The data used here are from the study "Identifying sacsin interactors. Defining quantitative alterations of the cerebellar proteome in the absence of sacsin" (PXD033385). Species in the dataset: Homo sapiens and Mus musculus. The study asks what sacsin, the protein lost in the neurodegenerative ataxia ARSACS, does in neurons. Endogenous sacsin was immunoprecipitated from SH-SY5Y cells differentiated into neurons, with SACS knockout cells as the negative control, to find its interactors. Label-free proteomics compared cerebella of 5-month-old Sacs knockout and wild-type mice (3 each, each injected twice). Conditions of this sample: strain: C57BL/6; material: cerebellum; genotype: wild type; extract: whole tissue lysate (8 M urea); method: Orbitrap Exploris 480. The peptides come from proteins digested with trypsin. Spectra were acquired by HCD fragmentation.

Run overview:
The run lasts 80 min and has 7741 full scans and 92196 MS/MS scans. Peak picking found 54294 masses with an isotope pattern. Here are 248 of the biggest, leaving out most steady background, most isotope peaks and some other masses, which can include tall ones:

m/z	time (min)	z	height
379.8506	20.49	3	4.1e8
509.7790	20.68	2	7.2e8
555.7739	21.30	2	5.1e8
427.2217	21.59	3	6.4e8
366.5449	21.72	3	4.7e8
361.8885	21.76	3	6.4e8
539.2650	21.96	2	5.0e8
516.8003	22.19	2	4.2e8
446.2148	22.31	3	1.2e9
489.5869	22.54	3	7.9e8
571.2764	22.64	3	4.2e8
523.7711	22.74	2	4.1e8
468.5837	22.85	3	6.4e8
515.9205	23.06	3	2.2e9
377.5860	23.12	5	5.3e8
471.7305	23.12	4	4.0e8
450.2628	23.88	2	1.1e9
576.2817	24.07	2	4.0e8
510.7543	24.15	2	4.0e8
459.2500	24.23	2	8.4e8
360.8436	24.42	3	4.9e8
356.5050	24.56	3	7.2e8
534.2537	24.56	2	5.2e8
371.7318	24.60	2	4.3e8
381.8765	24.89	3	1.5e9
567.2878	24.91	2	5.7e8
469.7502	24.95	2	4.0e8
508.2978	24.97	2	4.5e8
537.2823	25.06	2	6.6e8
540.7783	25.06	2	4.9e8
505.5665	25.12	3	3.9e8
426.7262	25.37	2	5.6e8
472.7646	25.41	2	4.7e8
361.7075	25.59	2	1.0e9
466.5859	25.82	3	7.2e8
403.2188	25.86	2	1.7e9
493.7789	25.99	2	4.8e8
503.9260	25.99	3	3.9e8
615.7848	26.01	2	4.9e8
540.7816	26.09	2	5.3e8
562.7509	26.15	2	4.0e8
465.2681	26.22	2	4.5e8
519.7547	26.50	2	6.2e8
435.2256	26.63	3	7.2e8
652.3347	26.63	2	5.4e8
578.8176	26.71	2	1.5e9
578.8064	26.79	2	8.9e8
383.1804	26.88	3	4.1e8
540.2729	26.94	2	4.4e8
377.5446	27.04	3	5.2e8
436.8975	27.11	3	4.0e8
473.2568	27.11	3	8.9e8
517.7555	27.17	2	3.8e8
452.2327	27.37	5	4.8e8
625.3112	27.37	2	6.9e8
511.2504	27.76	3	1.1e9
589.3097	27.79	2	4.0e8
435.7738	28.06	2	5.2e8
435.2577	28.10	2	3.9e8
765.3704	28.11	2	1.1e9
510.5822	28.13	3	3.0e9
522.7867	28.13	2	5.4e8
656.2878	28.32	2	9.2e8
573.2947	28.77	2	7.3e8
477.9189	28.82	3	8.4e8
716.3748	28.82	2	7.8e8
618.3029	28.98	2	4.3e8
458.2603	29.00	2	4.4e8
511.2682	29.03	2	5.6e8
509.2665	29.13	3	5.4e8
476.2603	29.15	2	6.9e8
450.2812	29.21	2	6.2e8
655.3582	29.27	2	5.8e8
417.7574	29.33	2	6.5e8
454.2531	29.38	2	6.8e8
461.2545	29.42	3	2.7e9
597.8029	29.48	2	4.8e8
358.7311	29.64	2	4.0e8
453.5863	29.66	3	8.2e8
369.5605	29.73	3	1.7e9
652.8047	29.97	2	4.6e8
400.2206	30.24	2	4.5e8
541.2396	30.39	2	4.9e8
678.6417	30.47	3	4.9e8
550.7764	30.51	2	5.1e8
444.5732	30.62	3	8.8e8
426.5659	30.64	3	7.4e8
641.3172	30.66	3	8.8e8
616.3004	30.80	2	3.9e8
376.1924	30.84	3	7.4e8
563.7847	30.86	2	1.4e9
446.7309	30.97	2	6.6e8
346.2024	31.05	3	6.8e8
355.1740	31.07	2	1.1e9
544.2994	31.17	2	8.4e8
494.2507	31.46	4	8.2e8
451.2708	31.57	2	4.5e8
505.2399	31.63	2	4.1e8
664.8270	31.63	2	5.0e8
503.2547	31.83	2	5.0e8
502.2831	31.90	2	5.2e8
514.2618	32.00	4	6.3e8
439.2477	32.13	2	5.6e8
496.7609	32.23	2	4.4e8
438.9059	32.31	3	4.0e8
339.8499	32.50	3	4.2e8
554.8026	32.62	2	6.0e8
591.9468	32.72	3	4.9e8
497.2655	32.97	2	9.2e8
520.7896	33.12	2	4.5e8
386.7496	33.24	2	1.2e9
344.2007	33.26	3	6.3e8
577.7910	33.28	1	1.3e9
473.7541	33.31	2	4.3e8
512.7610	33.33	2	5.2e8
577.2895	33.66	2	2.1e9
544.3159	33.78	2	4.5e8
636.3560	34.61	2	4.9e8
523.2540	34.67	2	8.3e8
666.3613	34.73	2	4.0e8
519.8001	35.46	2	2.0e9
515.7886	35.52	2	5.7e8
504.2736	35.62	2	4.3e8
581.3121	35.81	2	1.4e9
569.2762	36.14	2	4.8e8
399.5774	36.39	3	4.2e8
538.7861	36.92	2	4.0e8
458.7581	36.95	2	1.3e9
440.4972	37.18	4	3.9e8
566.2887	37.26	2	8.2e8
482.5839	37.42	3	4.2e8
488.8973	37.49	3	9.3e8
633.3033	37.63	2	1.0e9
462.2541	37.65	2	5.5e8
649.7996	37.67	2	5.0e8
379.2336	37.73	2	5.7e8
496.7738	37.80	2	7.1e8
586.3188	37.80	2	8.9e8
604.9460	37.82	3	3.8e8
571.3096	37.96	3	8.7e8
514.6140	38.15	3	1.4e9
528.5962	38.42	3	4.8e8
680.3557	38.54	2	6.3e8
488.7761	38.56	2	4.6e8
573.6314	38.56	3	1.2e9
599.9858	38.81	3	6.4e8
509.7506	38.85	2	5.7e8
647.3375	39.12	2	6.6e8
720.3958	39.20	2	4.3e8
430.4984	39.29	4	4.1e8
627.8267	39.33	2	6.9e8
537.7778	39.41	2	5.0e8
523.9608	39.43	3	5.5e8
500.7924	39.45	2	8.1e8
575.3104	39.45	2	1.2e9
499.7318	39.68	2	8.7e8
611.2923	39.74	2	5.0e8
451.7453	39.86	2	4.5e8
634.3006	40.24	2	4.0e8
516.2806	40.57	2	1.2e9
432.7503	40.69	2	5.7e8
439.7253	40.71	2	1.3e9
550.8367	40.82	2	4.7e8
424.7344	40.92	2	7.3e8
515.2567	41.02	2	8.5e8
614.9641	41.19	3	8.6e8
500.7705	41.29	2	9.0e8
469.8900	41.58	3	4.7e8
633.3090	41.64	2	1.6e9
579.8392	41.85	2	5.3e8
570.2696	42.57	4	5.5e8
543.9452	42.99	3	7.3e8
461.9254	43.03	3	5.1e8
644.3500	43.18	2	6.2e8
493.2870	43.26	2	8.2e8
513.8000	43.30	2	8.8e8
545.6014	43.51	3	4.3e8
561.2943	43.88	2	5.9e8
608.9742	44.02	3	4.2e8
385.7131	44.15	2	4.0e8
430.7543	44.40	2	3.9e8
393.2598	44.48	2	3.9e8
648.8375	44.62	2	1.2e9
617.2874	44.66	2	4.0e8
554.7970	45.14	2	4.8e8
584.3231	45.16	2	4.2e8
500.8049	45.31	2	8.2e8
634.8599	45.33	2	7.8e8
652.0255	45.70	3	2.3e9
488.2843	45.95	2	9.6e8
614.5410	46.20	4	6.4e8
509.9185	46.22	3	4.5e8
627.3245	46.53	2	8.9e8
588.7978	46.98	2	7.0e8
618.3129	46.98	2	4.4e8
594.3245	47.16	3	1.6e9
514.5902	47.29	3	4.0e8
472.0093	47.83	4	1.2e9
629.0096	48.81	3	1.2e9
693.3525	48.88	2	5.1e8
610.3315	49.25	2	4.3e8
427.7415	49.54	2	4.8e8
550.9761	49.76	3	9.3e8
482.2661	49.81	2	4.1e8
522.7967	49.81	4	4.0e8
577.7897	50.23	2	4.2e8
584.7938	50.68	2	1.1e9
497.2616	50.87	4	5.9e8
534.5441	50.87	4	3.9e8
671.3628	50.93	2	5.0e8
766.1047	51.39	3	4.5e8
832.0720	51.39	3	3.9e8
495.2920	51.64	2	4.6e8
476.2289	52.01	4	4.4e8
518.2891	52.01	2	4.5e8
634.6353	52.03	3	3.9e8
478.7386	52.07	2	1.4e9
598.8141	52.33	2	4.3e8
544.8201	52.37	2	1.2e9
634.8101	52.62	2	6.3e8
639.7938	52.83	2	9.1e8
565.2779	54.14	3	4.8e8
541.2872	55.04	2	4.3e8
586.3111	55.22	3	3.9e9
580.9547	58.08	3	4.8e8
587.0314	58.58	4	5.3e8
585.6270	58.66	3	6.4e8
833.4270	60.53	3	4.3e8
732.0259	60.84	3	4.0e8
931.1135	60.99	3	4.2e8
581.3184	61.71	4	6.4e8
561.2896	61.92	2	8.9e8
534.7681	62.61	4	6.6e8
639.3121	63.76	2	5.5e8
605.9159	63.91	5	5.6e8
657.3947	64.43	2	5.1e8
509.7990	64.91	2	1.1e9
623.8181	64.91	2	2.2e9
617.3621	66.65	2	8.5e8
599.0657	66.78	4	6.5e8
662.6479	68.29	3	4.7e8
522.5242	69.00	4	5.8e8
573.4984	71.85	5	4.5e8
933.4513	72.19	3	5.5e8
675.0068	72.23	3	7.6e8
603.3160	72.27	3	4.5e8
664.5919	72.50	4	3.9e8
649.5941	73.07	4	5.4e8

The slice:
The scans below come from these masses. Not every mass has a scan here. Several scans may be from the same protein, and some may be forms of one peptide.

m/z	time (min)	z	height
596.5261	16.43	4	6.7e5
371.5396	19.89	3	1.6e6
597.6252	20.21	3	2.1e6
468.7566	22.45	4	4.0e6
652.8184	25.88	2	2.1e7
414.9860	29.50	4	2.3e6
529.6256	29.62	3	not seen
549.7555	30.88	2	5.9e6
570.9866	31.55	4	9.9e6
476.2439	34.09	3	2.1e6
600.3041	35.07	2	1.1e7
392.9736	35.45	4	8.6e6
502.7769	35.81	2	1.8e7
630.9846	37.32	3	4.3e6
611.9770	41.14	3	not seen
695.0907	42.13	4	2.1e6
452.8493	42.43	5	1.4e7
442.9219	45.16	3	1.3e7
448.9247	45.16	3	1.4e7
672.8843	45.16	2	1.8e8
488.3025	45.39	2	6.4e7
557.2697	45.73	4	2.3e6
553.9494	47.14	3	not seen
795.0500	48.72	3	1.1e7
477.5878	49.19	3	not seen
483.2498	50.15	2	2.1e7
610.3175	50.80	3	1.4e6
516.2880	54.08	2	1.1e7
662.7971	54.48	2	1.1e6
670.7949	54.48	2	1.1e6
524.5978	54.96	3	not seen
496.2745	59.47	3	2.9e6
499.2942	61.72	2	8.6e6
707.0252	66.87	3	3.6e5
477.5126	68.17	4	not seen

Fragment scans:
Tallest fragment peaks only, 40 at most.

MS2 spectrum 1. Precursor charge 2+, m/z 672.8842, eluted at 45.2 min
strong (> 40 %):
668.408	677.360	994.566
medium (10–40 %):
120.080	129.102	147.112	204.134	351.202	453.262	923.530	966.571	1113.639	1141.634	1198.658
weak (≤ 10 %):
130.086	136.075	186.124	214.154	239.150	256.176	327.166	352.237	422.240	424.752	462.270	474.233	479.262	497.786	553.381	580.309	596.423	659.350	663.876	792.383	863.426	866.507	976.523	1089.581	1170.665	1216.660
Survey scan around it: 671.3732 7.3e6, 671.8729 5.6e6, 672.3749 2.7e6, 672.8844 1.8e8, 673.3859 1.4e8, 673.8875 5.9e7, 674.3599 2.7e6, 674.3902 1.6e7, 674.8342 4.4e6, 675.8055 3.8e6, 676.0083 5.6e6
Best hit: VRLLADPTGAFGK
P(correct): 0.99
From: Peroxiredoxin-5, mitochondrial (Prdx5, P99029)
Fragment annotation: 120.080 (imm(F)) | 129.102 (y1-H2O) | 130.086 (y1-NH3) | 147.112 (y1) | 186.124 (y2-H2O) | 204.134 (y2) | 239.150 (b2-NH3) | 256.176 (b2) | 327.166 (int PTGA) | 351.202 (y3) | 352.237 (b3-NH3) | 422.240 (y4) | 424.752 (b8-H2O^2) | 453.262 (b9-H2O^2) | 462.270 (b9^2) | 474.233 (int PTGAF) | 479.262 (y5) | 497.786 (b10^2) | 553.381 (b5) | 580.309 (y6) | 659.350 (y7-H2O) | 663.876 (parent-H2O^2) | 668.408 (b6) | 677.360 (y7) | 792.383 (y8) | 863.426 (y9) | 866.507 (b8) | 923.530 (b9) | 966.571 (a10) | 994.566 (b10) | 1113.639 (a11) | 1141.634 (b11) | 1170.665 (a12) | 1198.658 (b12)

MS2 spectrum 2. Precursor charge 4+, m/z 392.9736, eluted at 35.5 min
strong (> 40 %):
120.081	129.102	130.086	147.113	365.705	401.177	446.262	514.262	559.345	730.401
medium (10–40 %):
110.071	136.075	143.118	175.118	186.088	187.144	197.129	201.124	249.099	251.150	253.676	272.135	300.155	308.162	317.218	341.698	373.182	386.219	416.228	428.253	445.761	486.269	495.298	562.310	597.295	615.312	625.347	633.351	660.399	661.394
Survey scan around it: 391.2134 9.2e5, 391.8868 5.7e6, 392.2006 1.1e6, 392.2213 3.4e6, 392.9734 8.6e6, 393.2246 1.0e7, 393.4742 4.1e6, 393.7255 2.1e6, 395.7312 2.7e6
Best hit: ILHGLGFTPAMQRK
P(correct): 0.90
From: ATP-binding cassette sub-family F member 2 (Abcf2, Q99LE6)
Fragment annotation: 110.071 (imm(H)) | 120.081 (imm(F)) | 129.102 (y1-H2O) | 130.086 (y1-NH3) | 147.113 (y1) | 365.705 (y6^2) | 416.228 (y7^2) | 562.310 (y4) | 633.351 (y5) | 730.401 (y6)
Probably mixed in: RDELTLEGIK, charge 3, m/z 391.89; its peaks: 272.135 (b2) | 317.218 (y3) | 401.177 (b3) | 446.262 (y4) | 514.262 (b4) | 559.345 (y5) | 615.312 (b5)

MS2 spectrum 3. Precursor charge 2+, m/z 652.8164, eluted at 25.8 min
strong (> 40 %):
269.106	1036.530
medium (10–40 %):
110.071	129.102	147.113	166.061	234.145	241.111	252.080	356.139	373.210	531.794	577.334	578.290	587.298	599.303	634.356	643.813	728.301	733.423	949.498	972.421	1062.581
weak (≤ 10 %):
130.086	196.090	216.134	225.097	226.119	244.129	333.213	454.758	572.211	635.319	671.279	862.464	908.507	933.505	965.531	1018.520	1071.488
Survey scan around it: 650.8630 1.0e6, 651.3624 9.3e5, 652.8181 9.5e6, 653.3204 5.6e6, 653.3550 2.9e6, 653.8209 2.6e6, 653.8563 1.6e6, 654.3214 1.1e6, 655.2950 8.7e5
Best hit: MHSSEVGPFVSK
P(correct): 0.99
From: Methylglutaconyl-CoA hydratase, mitochondrial (Auh, Q9JLZ3)
Fragment annotation: 110.071 (imm(H)) | 129.102 (y1-H2O) | 130.086 (y1-NH3) | 147.113 (y1) | 216.134 (y2-H2O) | 225.097 (int HS) | 234.145 (y2) | 241.111 (a2) | 269.106 (b2) | 333.213 (y3) | 356.139 (b3) | 572.211 (b5) | 577.334 (y5) | 578.290 (y11-H2O^2) | 587.298 (y11^2) | 634.356 (y6) | 643.813 (parent-H2O^2) | 671.279 (b6) | 728.301 (b7) | 733.423 (y7) | 862.464 (y8) | 949.498 (y9) | 972.421 (b9) | 1018.520 (y10-H2O) | 1036.530 (y10) | 1071.488 (b10)
Probably mixed in: KDPGPVIPEPEK, charge 2, m/z 653.36; its peaks: 244.129 (b2) | 373.210 (y3) | 599.303 (y5) | 908.507 (y8) | 933.505 (b9) | 965.531 (y9) | 1062.581 (y10)

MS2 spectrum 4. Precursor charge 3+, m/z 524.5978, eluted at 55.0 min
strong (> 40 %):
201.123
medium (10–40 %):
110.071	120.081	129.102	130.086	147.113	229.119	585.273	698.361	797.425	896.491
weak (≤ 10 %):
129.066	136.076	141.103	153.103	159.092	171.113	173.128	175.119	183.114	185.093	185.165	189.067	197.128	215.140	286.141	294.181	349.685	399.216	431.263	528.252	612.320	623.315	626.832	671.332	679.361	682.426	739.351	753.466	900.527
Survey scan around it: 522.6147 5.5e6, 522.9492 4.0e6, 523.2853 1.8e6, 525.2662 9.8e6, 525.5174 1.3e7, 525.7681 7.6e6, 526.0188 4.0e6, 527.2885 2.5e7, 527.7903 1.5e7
Best hit: none found

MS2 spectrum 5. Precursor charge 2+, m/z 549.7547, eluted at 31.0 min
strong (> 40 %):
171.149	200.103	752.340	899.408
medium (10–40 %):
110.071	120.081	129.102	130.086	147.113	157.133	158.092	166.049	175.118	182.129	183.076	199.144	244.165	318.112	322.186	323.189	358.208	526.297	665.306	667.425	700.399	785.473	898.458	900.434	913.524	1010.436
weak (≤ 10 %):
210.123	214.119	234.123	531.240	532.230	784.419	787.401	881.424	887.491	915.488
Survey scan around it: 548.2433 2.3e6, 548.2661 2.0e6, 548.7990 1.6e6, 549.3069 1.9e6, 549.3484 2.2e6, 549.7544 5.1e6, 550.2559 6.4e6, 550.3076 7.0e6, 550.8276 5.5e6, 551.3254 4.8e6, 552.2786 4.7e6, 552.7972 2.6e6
Best hit: AQFSC(cam)FNPK
P(correct): 0.99
From: Carbonic anhydrase 7 (Ca7, Q9ERQ8)
Fragment annotation: 120.081 (imm(F)) | 129.102 (y1-H2O) | 130.086 (y1-NH3) | 147.113 (y1) | 183.076 (b2-NH3) | 200.103 (b2) | 244.165 (y2) | 358.208 (y3) | 665.306 (y5) | 752.340 (y6) | 899.408 (y7) | 1010.436 (y8-NH3)

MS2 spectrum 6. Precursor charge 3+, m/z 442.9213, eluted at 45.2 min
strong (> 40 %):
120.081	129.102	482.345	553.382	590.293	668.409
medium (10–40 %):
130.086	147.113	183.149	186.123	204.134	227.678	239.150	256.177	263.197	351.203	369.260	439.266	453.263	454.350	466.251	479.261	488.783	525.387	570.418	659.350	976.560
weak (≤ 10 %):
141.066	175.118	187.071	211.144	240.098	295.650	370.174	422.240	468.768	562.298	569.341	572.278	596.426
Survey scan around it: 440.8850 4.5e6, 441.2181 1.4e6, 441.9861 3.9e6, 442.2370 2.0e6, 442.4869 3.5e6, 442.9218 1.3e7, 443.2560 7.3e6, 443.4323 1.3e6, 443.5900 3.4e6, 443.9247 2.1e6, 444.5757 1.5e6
Relative to scan 1, the neutral mass is about 18.01 Da lighter. The peaks in common include that scan's b2, b5, b6, y1, y2, y3, y4 and y5. Shifted by that mass, divided by the ion's charge: that scan's b9^2 to 453.263, b10 to 976.560, b10^2 to 488.783, y6 to 562.298, y7 to 659.350.
Best hit: VRLLADPT(-h2o)GAFGK
P(correct): 0.90
From: Peroxiredoxin-5, mitochondrial (Prdx5, P99029)
Fragment annotation: 120.081 (b2-NH3^2) | 129.102 (y1-H2O) | 130.086 (y1-NH3) | 141.066 (int T(-h2o)G) | 147.113 (y1) | 186.123 (y2-H2O) | 187.071 (int AD) | 204.134 (y2) | 239.150 (b2-NH3) | 256.177 (b2) | 351.203 (y3) | 369.260 (b3) | 422.240 (y4) | 453.263 (b9^2) | 454.350 (a4) | 479.261 (y5) | 482.345 (b4) | 488.783 (b10^2) | 525.387 (a5) | 553.382 (b5) | 562.298 (y6) | 659.350 (y7) | 668.409 (b6) | 976.560 (b10)

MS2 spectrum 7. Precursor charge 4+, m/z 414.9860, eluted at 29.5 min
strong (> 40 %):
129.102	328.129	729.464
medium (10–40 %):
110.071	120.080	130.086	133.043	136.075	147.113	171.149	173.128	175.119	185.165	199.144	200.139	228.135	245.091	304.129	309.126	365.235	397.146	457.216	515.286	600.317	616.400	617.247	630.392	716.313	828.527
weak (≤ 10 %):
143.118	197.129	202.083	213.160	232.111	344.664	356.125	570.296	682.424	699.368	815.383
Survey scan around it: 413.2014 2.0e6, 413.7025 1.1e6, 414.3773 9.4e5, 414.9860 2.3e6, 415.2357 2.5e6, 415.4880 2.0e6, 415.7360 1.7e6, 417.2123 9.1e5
Best hit: IGRNEC(cam)VVVIRVDK
P(correct): 0.90
From: Eukaryotic translation initiation factor 2 subunit 1 (Eif2s1, Q6ZWX6)
Fragment annotation: 129.102 (y1-H2O) | 130.086 (y1-NH3) | 133.043 (imm(C(cam))) | 143.118 (a2) | 147.113 (y1) | 365.235 (y6^2) | 457.216 (int GRNE) | 515.286 (y13^3) | 570.296 (b5) | 600.317 (y10-NH3^2) | 630.392 (y5) | 729.464 (y6) | 828.527 (y7)

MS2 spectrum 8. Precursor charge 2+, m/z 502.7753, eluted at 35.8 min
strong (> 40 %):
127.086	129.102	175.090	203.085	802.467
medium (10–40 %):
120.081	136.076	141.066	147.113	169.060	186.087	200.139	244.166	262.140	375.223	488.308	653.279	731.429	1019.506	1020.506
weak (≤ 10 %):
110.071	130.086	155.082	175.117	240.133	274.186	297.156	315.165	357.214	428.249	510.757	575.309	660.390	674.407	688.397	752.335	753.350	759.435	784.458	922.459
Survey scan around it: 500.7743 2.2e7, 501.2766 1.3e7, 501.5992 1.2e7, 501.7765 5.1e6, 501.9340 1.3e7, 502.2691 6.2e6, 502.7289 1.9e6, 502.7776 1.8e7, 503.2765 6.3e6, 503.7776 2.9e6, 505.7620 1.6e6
Best hit: AMAGSVLLDK
P(correct): 0.99
From: Cytoplasmic FMR1-interacting protein 2 (Cyfip2, Q5SQX6)
Fragment annotation: 129.102 (y1-H2O) | 130.086 (y1-NH3) | 147.113 (y1) | 175.090 (a2) | 203.085 (b2) | 262.140 (y2) | 315.165 (int AGSV) | 357.214 (y3-H2O) | 375.223 (y3) | 488.308 (y4) | 674.407 (y6) | 731.429 (y7) | 784.458 (y8-H2O) | 802.467 (y8)

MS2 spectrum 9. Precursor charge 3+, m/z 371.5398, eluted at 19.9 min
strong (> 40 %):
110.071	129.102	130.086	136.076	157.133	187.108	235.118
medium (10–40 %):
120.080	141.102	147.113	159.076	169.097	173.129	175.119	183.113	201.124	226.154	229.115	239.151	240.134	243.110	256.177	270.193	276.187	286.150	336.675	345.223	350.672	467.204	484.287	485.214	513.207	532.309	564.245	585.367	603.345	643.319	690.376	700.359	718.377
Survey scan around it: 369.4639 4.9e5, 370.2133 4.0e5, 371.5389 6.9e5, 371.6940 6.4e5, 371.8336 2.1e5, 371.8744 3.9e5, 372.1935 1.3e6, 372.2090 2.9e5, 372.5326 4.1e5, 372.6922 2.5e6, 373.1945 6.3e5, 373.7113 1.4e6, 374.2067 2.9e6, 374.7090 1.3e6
Best hit: unidentified

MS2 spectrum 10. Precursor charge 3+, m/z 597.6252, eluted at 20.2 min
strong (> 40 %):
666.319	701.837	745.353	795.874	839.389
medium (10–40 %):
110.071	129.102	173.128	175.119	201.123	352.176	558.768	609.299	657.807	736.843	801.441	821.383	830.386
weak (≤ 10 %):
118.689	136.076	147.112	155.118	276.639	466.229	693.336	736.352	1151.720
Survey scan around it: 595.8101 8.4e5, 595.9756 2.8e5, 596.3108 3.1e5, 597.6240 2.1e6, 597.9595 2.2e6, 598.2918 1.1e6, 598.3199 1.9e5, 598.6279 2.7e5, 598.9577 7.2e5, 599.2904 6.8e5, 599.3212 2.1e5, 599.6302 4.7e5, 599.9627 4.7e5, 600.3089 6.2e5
Best hit: LSTSANTGQIDDRQER
P(correct): 0.99
From: Solute carrier family 41 member 3 (Slc41a3, Q921R8)
Fragment annotation: 173.128 (a2) | 175.119 (y1) | 201.123 (b2) | 352.176 (y5^2) | 466.229 (y7^2) | 558.768 (y9^2) | 609.299 (y10^2) | 657.807 (y11-NH3^2) | 666.319 (y11^2) | 701.837 (y12^2) | 736.352 (y13-H2O^2) | 736.843 (y13-NH3^2) | 745.353 (y13^2) | 795.874 (y14^2) | 830.386 (y15-H2O^2) | 839.389 (y15^2)

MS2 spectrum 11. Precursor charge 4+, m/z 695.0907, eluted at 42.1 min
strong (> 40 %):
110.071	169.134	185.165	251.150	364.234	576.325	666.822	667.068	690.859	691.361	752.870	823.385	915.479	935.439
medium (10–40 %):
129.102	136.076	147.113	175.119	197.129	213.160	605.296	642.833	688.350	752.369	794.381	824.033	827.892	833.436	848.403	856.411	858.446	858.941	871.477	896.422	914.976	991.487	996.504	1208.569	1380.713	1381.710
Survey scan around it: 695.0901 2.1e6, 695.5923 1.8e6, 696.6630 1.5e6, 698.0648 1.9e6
Best hit: LPVSSSTSNLHVDREQDVITC(cam)YEK
P(correct): 0.90
From: Tetratricopeptide repeat protein 7B (Ttc7b, E9Q6P5)
Fragment annotation: 110.071 (imm(H)) | 129.102 (y1-H2O) | 136.076 (imm(Y)) | 147.113 (y1) | 666.822 (y23^4) | 667.068 (y23^4 iso1) | 794.381 (y20^3) | 823.385 (y21^3) | 827.892 (y13^2) | 856.411 (y22^3) | 896.422 (y14^2)

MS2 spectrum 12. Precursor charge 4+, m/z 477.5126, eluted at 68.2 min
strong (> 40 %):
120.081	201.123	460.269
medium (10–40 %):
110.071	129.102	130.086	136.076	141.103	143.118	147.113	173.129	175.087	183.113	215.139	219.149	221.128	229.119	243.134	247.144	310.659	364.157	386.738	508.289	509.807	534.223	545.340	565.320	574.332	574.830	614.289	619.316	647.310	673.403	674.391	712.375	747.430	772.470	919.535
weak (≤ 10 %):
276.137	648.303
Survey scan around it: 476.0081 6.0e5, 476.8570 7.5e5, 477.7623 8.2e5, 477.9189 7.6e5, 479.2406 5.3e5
Best hit: M(ox)KEEIIEVFVQELRK
P(correct): 0.99
From: Vasodilator-stimulated phosphoprotein (Vasp, P70460)
Fragment annotation: 120.081 (imm(F)) | 129.102 (y1-H2O) | 130.086 (y1-NH3) | 147.113 (y1) | 201.123 (int EV-CO) | 215.139 (int EI-CO) | 219.149 (int VF-CO) | 229.119 (int EV) | 243.134 (int EI) | 247.144 (int VF) | 276.137 (b2) | 386.738 (y6^2) | 460.269 (y7^2) | 509.807 (y8^2) | 534.223 (b4) | 545.340 (y4) | 565.320 (y9-H2O^2) | 574.332 (y9^2) | 574.830 (y9^2 iso1) | 619.316 (a5) | 647.310 (b5) | 673.403 (y5) | 772.470 (y6) | 919.535 (y7)

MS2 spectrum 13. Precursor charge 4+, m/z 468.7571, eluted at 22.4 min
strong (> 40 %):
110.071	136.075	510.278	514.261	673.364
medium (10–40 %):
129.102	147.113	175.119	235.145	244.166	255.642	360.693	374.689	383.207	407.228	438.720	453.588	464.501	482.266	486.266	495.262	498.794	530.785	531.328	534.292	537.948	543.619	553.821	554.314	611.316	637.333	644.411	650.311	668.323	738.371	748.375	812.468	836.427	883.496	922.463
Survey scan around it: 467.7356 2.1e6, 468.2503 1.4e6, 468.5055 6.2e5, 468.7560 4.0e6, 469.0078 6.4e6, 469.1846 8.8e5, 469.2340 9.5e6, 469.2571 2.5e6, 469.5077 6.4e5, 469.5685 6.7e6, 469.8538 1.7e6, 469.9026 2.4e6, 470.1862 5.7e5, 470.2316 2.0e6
Best hit: ERVEPHQLAIDRPSPK
P(correct): 0.99
From: Alpha-tubulin N-acetyltransferase 1 (Atat1, Q8K341)
Fragment annotation: 110.071 (imm(H)) | 129.102 (y1-H2O) | 147.113 (y1) | 244.166 (y2) | 374.689 (b6^2) | 438.720 (b7^2) | 453.588 (y12^3) | 464.501 (parent-NH3^4) | 482.266 (b12^3) | 486.266 (a4) | 495.262 (b8^2) | 498.794 (y9^2) | 514.261 (b4) | 530.785 (b9^2) | 543.619 (b14^3) | 553.821 (y10-H2O^2) | 554.314 (y10-NH3^2) | 611.316 (b5) | 748.375 (b6) | 812.468 (y7) | 883.496 (y8)

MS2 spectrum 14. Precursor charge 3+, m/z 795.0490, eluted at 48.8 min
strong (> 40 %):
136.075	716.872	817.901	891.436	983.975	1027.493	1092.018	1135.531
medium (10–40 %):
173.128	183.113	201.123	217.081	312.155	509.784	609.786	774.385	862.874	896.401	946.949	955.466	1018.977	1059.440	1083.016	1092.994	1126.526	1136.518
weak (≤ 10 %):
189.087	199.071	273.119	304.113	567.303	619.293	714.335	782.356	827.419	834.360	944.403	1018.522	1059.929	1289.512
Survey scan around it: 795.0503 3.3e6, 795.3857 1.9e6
Best hit: ISESGQFSDGLEDRGLLESSTR
P(correct): 0.99
From: Transmembrane protein 163 (Tmem163, Q8C996)
Fragment annotation: 173.128 (a2) | 183.113 (b2-H2O) | 189.087 (int ST) | 199.071 (int SE-H2O) | 201.123 (b2) | 217.081 (int SE) | 273.119 (int SGQ) | 304.113 (int SES) | 312.155 (b3-H2O) | 509.784 (y9^2) | 567.303 (y10^2) | 716.872 (y13^2) | 774.385 (y14^2) | 817.901 (y15^2) | 891.436 (y16^2) | 946.949 (y17-NH3^2) | 955.466 (y17^2) | 983.975 (y18^2) | 1018.977 (y19-NH3^2) | 1027.493 (y19^2) | 1083.016 (y20-H2O^2) | 1092.018 (y20^2) | 1126.526 (y21-H2O^2) | 1135.531 (y21^2)

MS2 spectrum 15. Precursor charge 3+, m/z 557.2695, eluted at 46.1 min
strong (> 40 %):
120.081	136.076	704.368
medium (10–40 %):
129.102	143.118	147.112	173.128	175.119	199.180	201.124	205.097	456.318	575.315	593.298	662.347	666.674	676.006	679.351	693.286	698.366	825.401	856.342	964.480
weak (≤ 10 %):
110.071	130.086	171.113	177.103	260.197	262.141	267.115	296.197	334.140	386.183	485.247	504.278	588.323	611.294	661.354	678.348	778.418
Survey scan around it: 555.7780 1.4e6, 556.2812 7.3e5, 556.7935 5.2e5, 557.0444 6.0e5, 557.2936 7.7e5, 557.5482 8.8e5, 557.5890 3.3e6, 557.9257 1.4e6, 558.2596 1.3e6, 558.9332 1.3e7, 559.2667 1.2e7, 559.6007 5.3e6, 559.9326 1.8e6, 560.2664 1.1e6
Best hit: THFPQFSYSASIRE
P(correct): 0.90
From: RAC-beta serine/threonine-protein kinase (Akt2, Q60823)
Fragment annotation: 110.071 (imm(H)) | 120.081 (imm(F)) | 136.076 (imm(Y)) | 386.183 (b3) | 504.278 (y4) | 575.315 (y5) | 611.294 (b5) | 662.347 (y6)

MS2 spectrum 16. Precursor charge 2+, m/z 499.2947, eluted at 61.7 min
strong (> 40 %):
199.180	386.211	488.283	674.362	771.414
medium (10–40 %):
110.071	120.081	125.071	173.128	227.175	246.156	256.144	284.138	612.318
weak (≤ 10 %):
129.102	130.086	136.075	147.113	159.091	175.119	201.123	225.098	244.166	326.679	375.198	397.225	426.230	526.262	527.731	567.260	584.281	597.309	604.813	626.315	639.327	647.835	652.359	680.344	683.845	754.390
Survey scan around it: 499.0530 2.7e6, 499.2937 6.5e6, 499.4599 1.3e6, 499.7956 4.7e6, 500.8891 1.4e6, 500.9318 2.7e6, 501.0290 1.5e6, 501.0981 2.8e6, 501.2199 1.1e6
Best hit: no reliable match

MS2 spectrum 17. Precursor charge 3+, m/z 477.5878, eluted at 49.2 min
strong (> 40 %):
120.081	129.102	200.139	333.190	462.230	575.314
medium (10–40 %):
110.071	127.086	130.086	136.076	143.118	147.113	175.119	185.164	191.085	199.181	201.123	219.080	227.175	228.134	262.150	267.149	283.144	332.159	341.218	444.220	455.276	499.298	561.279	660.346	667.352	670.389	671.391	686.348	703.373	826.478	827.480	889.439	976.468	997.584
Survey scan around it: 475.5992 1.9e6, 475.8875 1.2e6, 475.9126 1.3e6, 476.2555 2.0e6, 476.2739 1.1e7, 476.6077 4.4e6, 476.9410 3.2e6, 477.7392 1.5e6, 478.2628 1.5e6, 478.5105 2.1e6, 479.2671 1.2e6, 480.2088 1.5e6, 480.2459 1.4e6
Best hit: QAKGLEPMLEASR isolated at M+1
P(correct): 0.90
Fragment annotation: 175.119 (y1) | 262.150 (y2) | 333.190 (y3) | 444.220 (y4-H2O) | 462.230 (y4) | 575.314 (y5)

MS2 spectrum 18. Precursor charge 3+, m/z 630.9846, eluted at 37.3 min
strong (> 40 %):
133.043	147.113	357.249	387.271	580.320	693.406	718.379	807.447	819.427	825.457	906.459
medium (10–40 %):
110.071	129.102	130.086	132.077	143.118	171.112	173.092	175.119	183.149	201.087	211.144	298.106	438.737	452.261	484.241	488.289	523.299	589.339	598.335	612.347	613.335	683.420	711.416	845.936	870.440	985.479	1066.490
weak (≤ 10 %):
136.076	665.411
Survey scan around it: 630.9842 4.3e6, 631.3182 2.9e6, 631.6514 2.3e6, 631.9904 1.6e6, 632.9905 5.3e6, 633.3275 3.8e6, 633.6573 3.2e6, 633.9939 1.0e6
Best hit: EALRAGLNC(cam)STETMPIK
P(correct): 0.99
From: Eukaryotic translation initiation factor 2 subunit 1 (Eif2s1, Q6ZWX6)
Fragment annotation: 129.102 (y1-H2O) | 130.086 (y1-NH3) | 133.043 (imm(C(cam))) | 143.118 (int GL-CO) | 147.113 (y1) | 171.112 (int GL) | 173.092 (a2) | 183.149 (int PI-CO) | 201.087 (b2) | 211.144 (int PI) | 357.249 (y3) | 452.261 (b4-H2O) | 484.241 (b9-H2O^2) | 488.289 (y4) | 523.299 (b5-H2O) | 580.320 (b6-H2O) | 589.339 (y5) | 598.335 (b6) | 683.420 (a7) | 693.406 (b7-H2O) | 711.416 (b7) | 718.379 (y6) | 807.447 (b8-H2O) | 819.427 (y7) | 825.457 (b8) | 845.936 (y15^2) | 906.459 (y8) | 985.479 (b9) | 1066.490 (y9)

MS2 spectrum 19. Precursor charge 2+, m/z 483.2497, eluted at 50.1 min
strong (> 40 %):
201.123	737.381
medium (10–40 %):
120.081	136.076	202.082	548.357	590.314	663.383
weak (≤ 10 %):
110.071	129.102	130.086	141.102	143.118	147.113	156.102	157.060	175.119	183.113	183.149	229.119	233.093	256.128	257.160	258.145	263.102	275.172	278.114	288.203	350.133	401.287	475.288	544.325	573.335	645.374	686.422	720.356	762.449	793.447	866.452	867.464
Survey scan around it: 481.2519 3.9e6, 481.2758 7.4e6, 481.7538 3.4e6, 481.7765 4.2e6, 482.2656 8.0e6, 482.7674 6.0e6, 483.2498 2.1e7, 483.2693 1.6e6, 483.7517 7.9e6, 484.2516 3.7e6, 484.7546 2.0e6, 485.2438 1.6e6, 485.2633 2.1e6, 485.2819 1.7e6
Best hit: DIFDSLQK
P(correct): 0.99
From: Exopolyphosphatase PRUNE1 (Prune1, Q8BIW1)
Fragment annotation: 120.081 (imm(F)) | 129.102 (y1-H2O) | 130.086 (y1-NH3) | 147.113 (y1) | 201.123 (a2) | 229.119 (b2) | 257.160 (y2-H2O) | 258.145 (y2-NH3) | 263.102 (int FD) | 275.172 (y2) | 350.133 (int FDS) | 475.288 (y4) | 590.314 (y5) | 720.356 (y6-NH3) | 737.381 (y6)

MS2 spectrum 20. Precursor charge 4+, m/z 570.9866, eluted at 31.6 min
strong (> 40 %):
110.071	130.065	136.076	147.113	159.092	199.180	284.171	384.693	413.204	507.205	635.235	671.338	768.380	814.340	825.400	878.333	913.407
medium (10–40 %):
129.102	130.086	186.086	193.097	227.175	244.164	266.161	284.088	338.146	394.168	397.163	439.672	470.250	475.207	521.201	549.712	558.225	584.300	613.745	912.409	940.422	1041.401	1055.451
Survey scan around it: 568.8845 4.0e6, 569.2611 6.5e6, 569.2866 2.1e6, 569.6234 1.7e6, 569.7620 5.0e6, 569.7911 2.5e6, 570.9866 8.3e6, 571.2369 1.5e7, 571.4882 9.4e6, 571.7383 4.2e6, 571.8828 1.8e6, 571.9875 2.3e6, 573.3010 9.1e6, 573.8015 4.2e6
Best hit: (ac)-TGHHC(cam)WGYGQDDGPSNWHK
P(correct): 0.99
From: Carbonic anhydrase 7 (Ca7, Q9ERQ8)
Fragment annotation: 110.071 (imm(H)) | 129.102 (y1-H2O) | 130.086 (y1-NH3) | 136.076 (imm(Y)) | 147.113 (y1) | 159.092 (imm(W)) | 186.086 (int GQ) | 266.161 (y2-H2O) | 284.171 (y2) | 338.146 (b3) | 384.693 (y6^2) | 413.204 (y7^2) | 439.672 (b7^2) | 470.250 (y3) | 475.207 (b4) | 521.201 (b8^2) | 549.712 (b9^2) | 584.300 (y4) | 613.745 (b10^2) | 635.235 (b5) | 768.380 (y6) | 825.400 (y7) | 878.333 (b7) | 940.422 (y8) | 1041.401 (b8) | 1055.451 (y9)

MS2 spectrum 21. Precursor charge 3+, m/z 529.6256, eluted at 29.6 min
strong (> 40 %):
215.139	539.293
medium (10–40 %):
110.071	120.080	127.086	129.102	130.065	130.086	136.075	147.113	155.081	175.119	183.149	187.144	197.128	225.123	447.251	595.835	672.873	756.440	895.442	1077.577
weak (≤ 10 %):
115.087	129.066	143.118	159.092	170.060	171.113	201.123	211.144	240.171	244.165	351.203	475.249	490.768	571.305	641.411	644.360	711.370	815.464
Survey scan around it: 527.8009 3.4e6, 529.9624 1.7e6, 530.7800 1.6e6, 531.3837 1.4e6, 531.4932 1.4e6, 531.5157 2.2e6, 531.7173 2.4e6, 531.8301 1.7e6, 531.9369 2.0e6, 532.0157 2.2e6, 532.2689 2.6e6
Best hit: ELGPLPSHDAGRLPK
P(correct): 0.99
From: Solute carrier family 41 member 3 (Slc41a3, Q921R8)
Fragment annotation: 110.071 (imm(H)) | 127.086 (int GP-CO) | 129.066 (int AG) | 129.102 (y1-H2O) | 130.086 (y1-NH3) | 143.118 (int LG-CO) | 147.113 (y1) | 155.081 (int GP) | 171.113 (int LG) | 183.149 (int PL-CO) | 211.144 (int PL) | 215.139 (a2) | 225.123 (b2-H2O) | 244.165 (y2) | 447.251 (y8^2) | 490.768 (y9^2) | 539.293 (y10^2) | 595.835 (y11^2) | 641.411 (y6) | 644.360 (y12^2) | 672.873 (y13^2) | 756.440 (y7) | 1077.577 (y10)

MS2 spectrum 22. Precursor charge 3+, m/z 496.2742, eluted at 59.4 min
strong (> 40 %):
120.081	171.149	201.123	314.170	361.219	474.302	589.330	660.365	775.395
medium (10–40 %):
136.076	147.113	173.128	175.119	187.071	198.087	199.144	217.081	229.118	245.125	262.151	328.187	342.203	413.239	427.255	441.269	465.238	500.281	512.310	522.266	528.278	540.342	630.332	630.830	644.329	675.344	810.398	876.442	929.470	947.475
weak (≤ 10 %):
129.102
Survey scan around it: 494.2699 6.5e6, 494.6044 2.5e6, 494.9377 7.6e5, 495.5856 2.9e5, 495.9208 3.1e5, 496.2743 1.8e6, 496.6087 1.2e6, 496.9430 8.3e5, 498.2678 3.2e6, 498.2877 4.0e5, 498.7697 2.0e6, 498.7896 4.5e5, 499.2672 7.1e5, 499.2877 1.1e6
Best hit: VVDLLATDADIVSR
P(correct): 0.99
From: Adenylosuccinate synthetase isozyme 1 (Adss1, P28650)
Fragment annotation: 171.149 (a2) | 175.119 (y1) | 187.071 (int DA) | 199.144 (b2) | 201.123 (int DL-CO) | 217.081 (int TD) | 229.118 (int DL) | 245.125 (y2-NH3) | 262.151 (y2) | 314.170 (b3) | 328.187 (int VDL) | 342.203 (int DLL) | 361.219 (y3) | 413.239 (int DLLA) | 427.255 (b4) | 441.269 (int VDLL) | 465.238 (y9-H2O^2) | 474.302 (y4) | 522.266 (y10-NH3^2) | 540.342 (b5) | 589.330 (y5) | 660.365 (y6) | 775.395 (y7) | 876.442 (y8) | 929.470 (y9-H2O) | 947.475 (y9)

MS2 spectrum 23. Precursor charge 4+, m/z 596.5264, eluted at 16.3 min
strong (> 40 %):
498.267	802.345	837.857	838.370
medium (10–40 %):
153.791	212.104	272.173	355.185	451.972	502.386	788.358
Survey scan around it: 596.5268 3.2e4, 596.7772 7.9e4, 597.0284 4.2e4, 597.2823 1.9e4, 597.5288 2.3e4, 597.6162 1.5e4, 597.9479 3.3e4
Best hit: AESGQRESRAEGESEAPNPEPR
P(correct): 0.60
From: a variant or close relative of Serine/arginine-rich splicing factor 4 (Srsf4, Q8VE97), if the peptide is right
Fragment annotation: 212.104 (int PN) | 272.173 (y2) | 355.185 (y6^2) | 498.267 (y4) | 802.345 (b15^2) | 837.857 (b16^2)

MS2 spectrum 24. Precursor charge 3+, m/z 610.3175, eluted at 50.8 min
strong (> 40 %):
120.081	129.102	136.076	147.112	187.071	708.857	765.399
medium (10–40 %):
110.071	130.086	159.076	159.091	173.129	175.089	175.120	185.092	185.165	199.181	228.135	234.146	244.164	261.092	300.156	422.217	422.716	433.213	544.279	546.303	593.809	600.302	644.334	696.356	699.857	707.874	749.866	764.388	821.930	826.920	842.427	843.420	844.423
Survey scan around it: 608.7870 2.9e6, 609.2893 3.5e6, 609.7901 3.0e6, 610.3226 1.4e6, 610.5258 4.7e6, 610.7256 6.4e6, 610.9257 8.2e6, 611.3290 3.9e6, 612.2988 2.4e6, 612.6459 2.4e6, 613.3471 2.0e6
Best hit: DALLETVNRLQGENEK
P(correct): 0.90
From: GRIP and coiled-coil domain-containing protein 2 (Gcc2, Q8CHG3)
Fragment annotation: 129.102 (y1-H2O) | 130.086 (y1-NH3) | 147.112 (y1) | 159.076 (a2) | 187.071 (b2) | 300.156 (b3) | 544.279 (y9^2) | 593.809 (y10^2) | 644.334 (y11^2) | 699.857 (y12-H2O^2) | 708.857 (y12^2) | 765.399 (y13^2)

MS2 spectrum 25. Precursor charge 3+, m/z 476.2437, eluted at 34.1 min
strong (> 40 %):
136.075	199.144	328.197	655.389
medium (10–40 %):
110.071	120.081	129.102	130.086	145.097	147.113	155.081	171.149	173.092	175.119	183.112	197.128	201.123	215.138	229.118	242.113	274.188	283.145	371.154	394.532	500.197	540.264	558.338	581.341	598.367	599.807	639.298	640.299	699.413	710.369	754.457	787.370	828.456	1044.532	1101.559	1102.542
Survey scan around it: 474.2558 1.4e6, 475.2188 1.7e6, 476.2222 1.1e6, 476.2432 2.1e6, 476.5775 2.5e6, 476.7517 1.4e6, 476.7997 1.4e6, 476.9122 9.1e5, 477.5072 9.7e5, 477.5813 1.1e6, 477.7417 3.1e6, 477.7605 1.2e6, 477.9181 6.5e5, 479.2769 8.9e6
Best hit: LDPGSEETQT(-h2o)LVR
P(correct): 0.85
From: Elongation factor 1-gamma (Eef1g, Q9D8N0)
Fragment annotation: 175.119 (y1) | 201.123 (a2) | 229.118 (b2) | 242.113 (int PGS) | 274.188 (y2) | 371.154 (int PGSE) | 500.197 (int PGSEE) | 581.341 (y5-NH3) | 598.367 (y5) | 599.807 (y11^2) | 699.413 (y6) | 828.456 (y7) | 1044.532 (y9) | 1101.559 (y10)

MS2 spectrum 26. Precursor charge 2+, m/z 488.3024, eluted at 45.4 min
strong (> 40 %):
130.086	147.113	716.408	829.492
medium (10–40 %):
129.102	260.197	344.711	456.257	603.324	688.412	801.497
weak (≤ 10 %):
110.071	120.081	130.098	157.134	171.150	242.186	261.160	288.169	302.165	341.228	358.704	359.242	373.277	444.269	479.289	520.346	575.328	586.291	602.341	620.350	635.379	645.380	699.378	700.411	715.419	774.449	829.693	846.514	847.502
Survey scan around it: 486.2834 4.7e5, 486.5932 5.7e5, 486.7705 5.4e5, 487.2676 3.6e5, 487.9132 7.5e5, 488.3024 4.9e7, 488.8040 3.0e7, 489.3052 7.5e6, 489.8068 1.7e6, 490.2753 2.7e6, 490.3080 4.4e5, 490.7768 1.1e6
Best hit: ALRDFLLK
P(correct): 0.99
From: Carbonyl reductase [NADPH] 1 (Cbr1, P48758)
Fragment annotation: 120.081 (imm(F)) | 129.102 (y1-H2O) | 130.086 (y1-NH3) | 147.113 (y1) | 157.134 (a2) | 242.186 (y2-H2O) | 260.197 (y2) | 261.160 (int FL) | 302.165 (b5^2) | 341.228 (b3) | 358.704 (b6^2) | 373.277 (y3) | 444.269 (y7-NH3^2) | 456.257 (b4) | 520.346 (y4) | 575.328 (a5) | 586.291 (b5-NH3) | 603.324 (b5) | 635.379 (y5) | 688.412 (a6) | 699.378 (b6-NH3) | 716.408 (b6) | 774.449 (y6-NH3) | 801.497 (a7) | 829.492 (b7)

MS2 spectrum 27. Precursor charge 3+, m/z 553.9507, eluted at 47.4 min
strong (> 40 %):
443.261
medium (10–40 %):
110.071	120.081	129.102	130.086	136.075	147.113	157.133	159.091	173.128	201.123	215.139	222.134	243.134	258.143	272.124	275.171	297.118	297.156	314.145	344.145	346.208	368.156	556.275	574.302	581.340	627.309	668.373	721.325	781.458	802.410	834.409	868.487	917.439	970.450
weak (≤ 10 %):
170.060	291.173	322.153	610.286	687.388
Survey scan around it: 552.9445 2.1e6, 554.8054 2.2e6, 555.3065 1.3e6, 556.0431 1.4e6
Best hit: WYEEALSISPTHVK
P(correct): 0.90
From: Tetratricopeptide repeat protein 7B (Ttc7b, E9Q6P5)
Fragment annotation: 110.071 (imm(H)) | 129.102 (y1-H2O) | 130.086 (y1-NH3) | 136.075 (imm(Y)) | 147.113 (y1) | 159.091 (imm(W)) | 291.173 (y5^2) | 322.153 (a2) | 581.340 (y5) | 668.373 (y6) | 781.458 (y7) | 868.487 (y8)
Probably mixed in: LEQGQAIDDLMPAQK, charge 3, m/z 552.95; its peaks: 243.134 (b2) | 275.171 (y2) | 346.208 (y3) | 443.261 (y4) | 556.275 (b5) | 574.302 (y5) | 627.309 (b6) | 687.388 (y6) | 802.410 (y7) | 917.439 (y8) | 970.450 (b9)

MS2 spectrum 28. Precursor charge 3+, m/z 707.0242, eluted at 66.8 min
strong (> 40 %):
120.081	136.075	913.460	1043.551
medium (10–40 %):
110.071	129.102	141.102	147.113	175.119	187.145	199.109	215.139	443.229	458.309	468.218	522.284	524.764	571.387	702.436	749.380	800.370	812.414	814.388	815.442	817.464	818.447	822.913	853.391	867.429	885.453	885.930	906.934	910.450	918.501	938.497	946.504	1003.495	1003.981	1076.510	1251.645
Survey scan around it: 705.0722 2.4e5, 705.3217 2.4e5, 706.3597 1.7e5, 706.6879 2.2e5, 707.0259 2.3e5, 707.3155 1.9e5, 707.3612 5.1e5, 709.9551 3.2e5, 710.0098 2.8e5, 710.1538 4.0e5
Best hit: IWEDRNVYPEDMIVALR
P(correct): 0.99
From: Regulation of nuclear pre-mRNA domain-containing protein 2 (Rprd2, Q6NXI6)
Fragment annotation: 136.075 (imm(Y)) | 175.119 (y1) | 458.309 (y4) | 522.284 (y9^2) | 571.387 (y5) | 702.436 (y6) | 814.388 (b6) | 817.464 (y7) | 885.453 (a7) | 910.450 (y15^2) | 913.460 (b7) | 946.504 (y8) | 1003.495 (y16^2) | 1043.551 (y9) | 1076.510 (b8)

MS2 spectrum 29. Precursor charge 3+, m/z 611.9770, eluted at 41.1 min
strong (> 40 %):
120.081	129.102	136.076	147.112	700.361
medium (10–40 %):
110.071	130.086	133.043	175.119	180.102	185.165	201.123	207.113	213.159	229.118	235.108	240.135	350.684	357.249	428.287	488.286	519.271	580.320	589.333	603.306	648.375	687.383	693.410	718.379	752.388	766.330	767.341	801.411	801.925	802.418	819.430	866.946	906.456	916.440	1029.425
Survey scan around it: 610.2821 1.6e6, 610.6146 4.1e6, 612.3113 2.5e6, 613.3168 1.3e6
Compared with scan 18, this peptide measures about 57.02 Da lighter. Recurring here: that scan's y1, y3, y4, y5, y6, y7 and y8.
Best hit: EALRAGLNCSTETMPIK
P(correct): 0.90
From: Eukaryotic translation initiation factor 2 subunit 1 (Eif2s1, Q6ZWX6)
Fragment annotation: 129.102 (y1-H2O) | 130.086 (y1-NH3) | 147.112 (y1) | 350.684 (y6-H2O^2) | 357.249 (y3) | 488.286 (y4) | 580.320 (b6-H2O) | 589.333 (y5) | 693.410 (b7-H2O) | 700.361 (y6-H2O) | 718.379 (y6) | 801.411 (y7-H2O) | 819.430 (y7) | 906.456 (y8)

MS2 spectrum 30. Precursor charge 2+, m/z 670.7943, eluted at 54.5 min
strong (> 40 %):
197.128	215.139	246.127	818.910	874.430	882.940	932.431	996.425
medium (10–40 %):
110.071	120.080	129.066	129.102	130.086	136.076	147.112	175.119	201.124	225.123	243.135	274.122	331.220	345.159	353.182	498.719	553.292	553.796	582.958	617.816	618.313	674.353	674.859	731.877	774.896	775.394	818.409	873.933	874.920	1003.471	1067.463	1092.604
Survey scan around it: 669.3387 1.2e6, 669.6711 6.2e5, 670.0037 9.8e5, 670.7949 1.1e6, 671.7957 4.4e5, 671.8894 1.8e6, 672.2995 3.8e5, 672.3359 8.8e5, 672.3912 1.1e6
Best hit: C(cam)LAPMM(ox)SEVMR
P(correct): 0.50
Could also be: C(cam)LAPM(ox)MSEVMR (confidence 0.30); C(cam)LAPMMSEVM(ox)R (confidence 0.10)
From: Trifunctional enzyme subunit alpha, mitochondrial (Hadha, Q8BMS1)
Fragment annotation for the first candidate: 175.119 (y1) | 246.127 (a2) | 274.122 (b2) | 345.159 (b3) | 498.719 (y8^2) | 932.431 (y8-CH4SO) | 996.425 (y8) | 1003.471 (y9-CH4SO) | 1067.463 (y9)

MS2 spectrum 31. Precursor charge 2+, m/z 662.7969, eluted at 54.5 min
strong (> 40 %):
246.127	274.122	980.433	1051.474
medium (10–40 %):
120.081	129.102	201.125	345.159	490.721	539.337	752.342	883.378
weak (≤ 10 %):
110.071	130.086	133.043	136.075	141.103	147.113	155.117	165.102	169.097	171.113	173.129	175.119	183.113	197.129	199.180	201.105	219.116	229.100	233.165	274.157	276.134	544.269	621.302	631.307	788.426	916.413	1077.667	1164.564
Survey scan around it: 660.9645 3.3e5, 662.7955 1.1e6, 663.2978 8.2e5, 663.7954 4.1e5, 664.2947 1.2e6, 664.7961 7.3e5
Best hit: C(cam)LAPMMSEVMR
P(correct): 0.99
From: Trifunctional enzyme subunit alpha, mitochondrial (Hadha, Q8BMS1)
Fragment annotation: 133.043 (a1) | 141.103 (int AP-CO) | 169.097 (int AP) | 175.119 (y1) | 201.105 (int PM-CO) | 229.100 (int PM) | 246.127 (a2) | 274.122 (b2) | 345.159 (b3) | 490.721 (y8^2) | 621.302 (y5) | 752.342 (y6) | 883.378 (y7) | 980.433 (y8) | 1051.474 (y9) | 1164.564 (y10)

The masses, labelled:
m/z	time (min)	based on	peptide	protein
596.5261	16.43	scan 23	AESGQRESRAEGESEAPNPEPR (uncertain)	a variant or close relative of Srsf4, if the peptide is right
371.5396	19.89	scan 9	no label	-
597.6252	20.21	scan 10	LSTSANTGQIDDRQER	Slc41a3
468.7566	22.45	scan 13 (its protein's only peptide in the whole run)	ERVEPHQLAIDRPSPK	Atat1 (rests on one peptide)
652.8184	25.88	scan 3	MHSSEVGPFVSK	Auh
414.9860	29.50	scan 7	IGRNEC(cam)VVVIRVDK	Eif2s1
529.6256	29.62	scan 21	ELGPLPSHDAGRLPK	Slc41a3
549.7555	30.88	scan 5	AQFSC(cam)FNPK	Ca7
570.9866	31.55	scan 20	(ac)-TGHHC(cam)WGYGQDDGPSNWHK	Ca7
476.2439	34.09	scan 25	LDPGSEETQT(-h2o)LVR	Eef1g
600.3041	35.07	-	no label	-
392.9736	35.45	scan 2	ILHGLGFTPAMQRK	Abcf2
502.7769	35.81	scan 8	AMAGSVLLDK	Cyfip2
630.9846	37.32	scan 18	EALRAGLNC(cam)STETMPIK	Eif2s1
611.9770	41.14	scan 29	EALRAGLNCSTETMPIK	Eif2s1
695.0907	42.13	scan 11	LPVSSSTSNLHVDREQDVITC(cam)YEK	Ttc7b
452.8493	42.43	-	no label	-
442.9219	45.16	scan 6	VRLLADPT(-h2o)GAFGK	Prdx5
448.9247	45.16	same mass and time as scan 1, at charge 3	VRLLADPTGAFGK	Prdx5
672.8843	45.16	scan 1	VRLLADPTGAFGK	Prdx5
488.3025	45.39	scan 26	ALRDFLLK	Cbr1
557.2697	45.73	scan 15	THFPQFSYSASIRE	Akt2
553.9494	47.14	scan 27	WYEEALSISPTHVK	Ttc7b
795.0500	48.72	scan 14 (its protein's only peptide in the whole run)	ISESGQFSDGLEDRGLLESSTR	Tmem163 (rests on one peptide)
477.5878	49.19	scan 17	QAKGLEPMLEASR isolated at M+1	-
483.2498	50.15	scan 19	DIFDSLQK	Prune1
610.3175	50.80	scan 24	DALLETVNRLQGENEK	Gcc2
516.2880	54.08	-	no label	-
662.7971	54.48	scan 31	C(cam)LAPMMSEVMR	Hadha
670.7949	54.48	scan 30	C(cam)LAPMM(ox)SEVMR (site uncertain)	Hadha
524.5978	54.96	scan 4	no label	-
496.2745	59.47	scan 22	VVDLLATDADIVSR	Adss1
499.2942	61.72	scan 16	no label	-
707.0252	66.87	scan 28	IWEDRNVYPEDMIVALR	Rprd2
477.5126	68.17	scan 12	M(ox)KEEIIEVFVQELRK	Vasp

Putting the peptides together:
- Scans 5 and 20: 2 peptides of Carbonic anhydrase 7 (Ca7, Q9ERQ8). These scans cover residues 2-20 and 176-184 of its 264 residues.
- Scans 7, 18 and 29: 2 peptides of Eukaryotic translation initiation factor 2 subunit 1 (Eif2s1, Q6ZWX6). These scans cover residues 65-78 and 210-226 of its 315 residues.
- Scans 10 and 21: 2 peptides of Solute carrier family 41 member 3 (Slc41a3, Q921R8). These scans cover residues 19-33 and 124-139 of its 488 residues.
- Scans 11 and 27: 2 peptides of Tetratricopeptide repeat protein 7B (Ttc7b, E9Q6P5). These scans cover residues 155-178 and 752-765 of its 843 residues.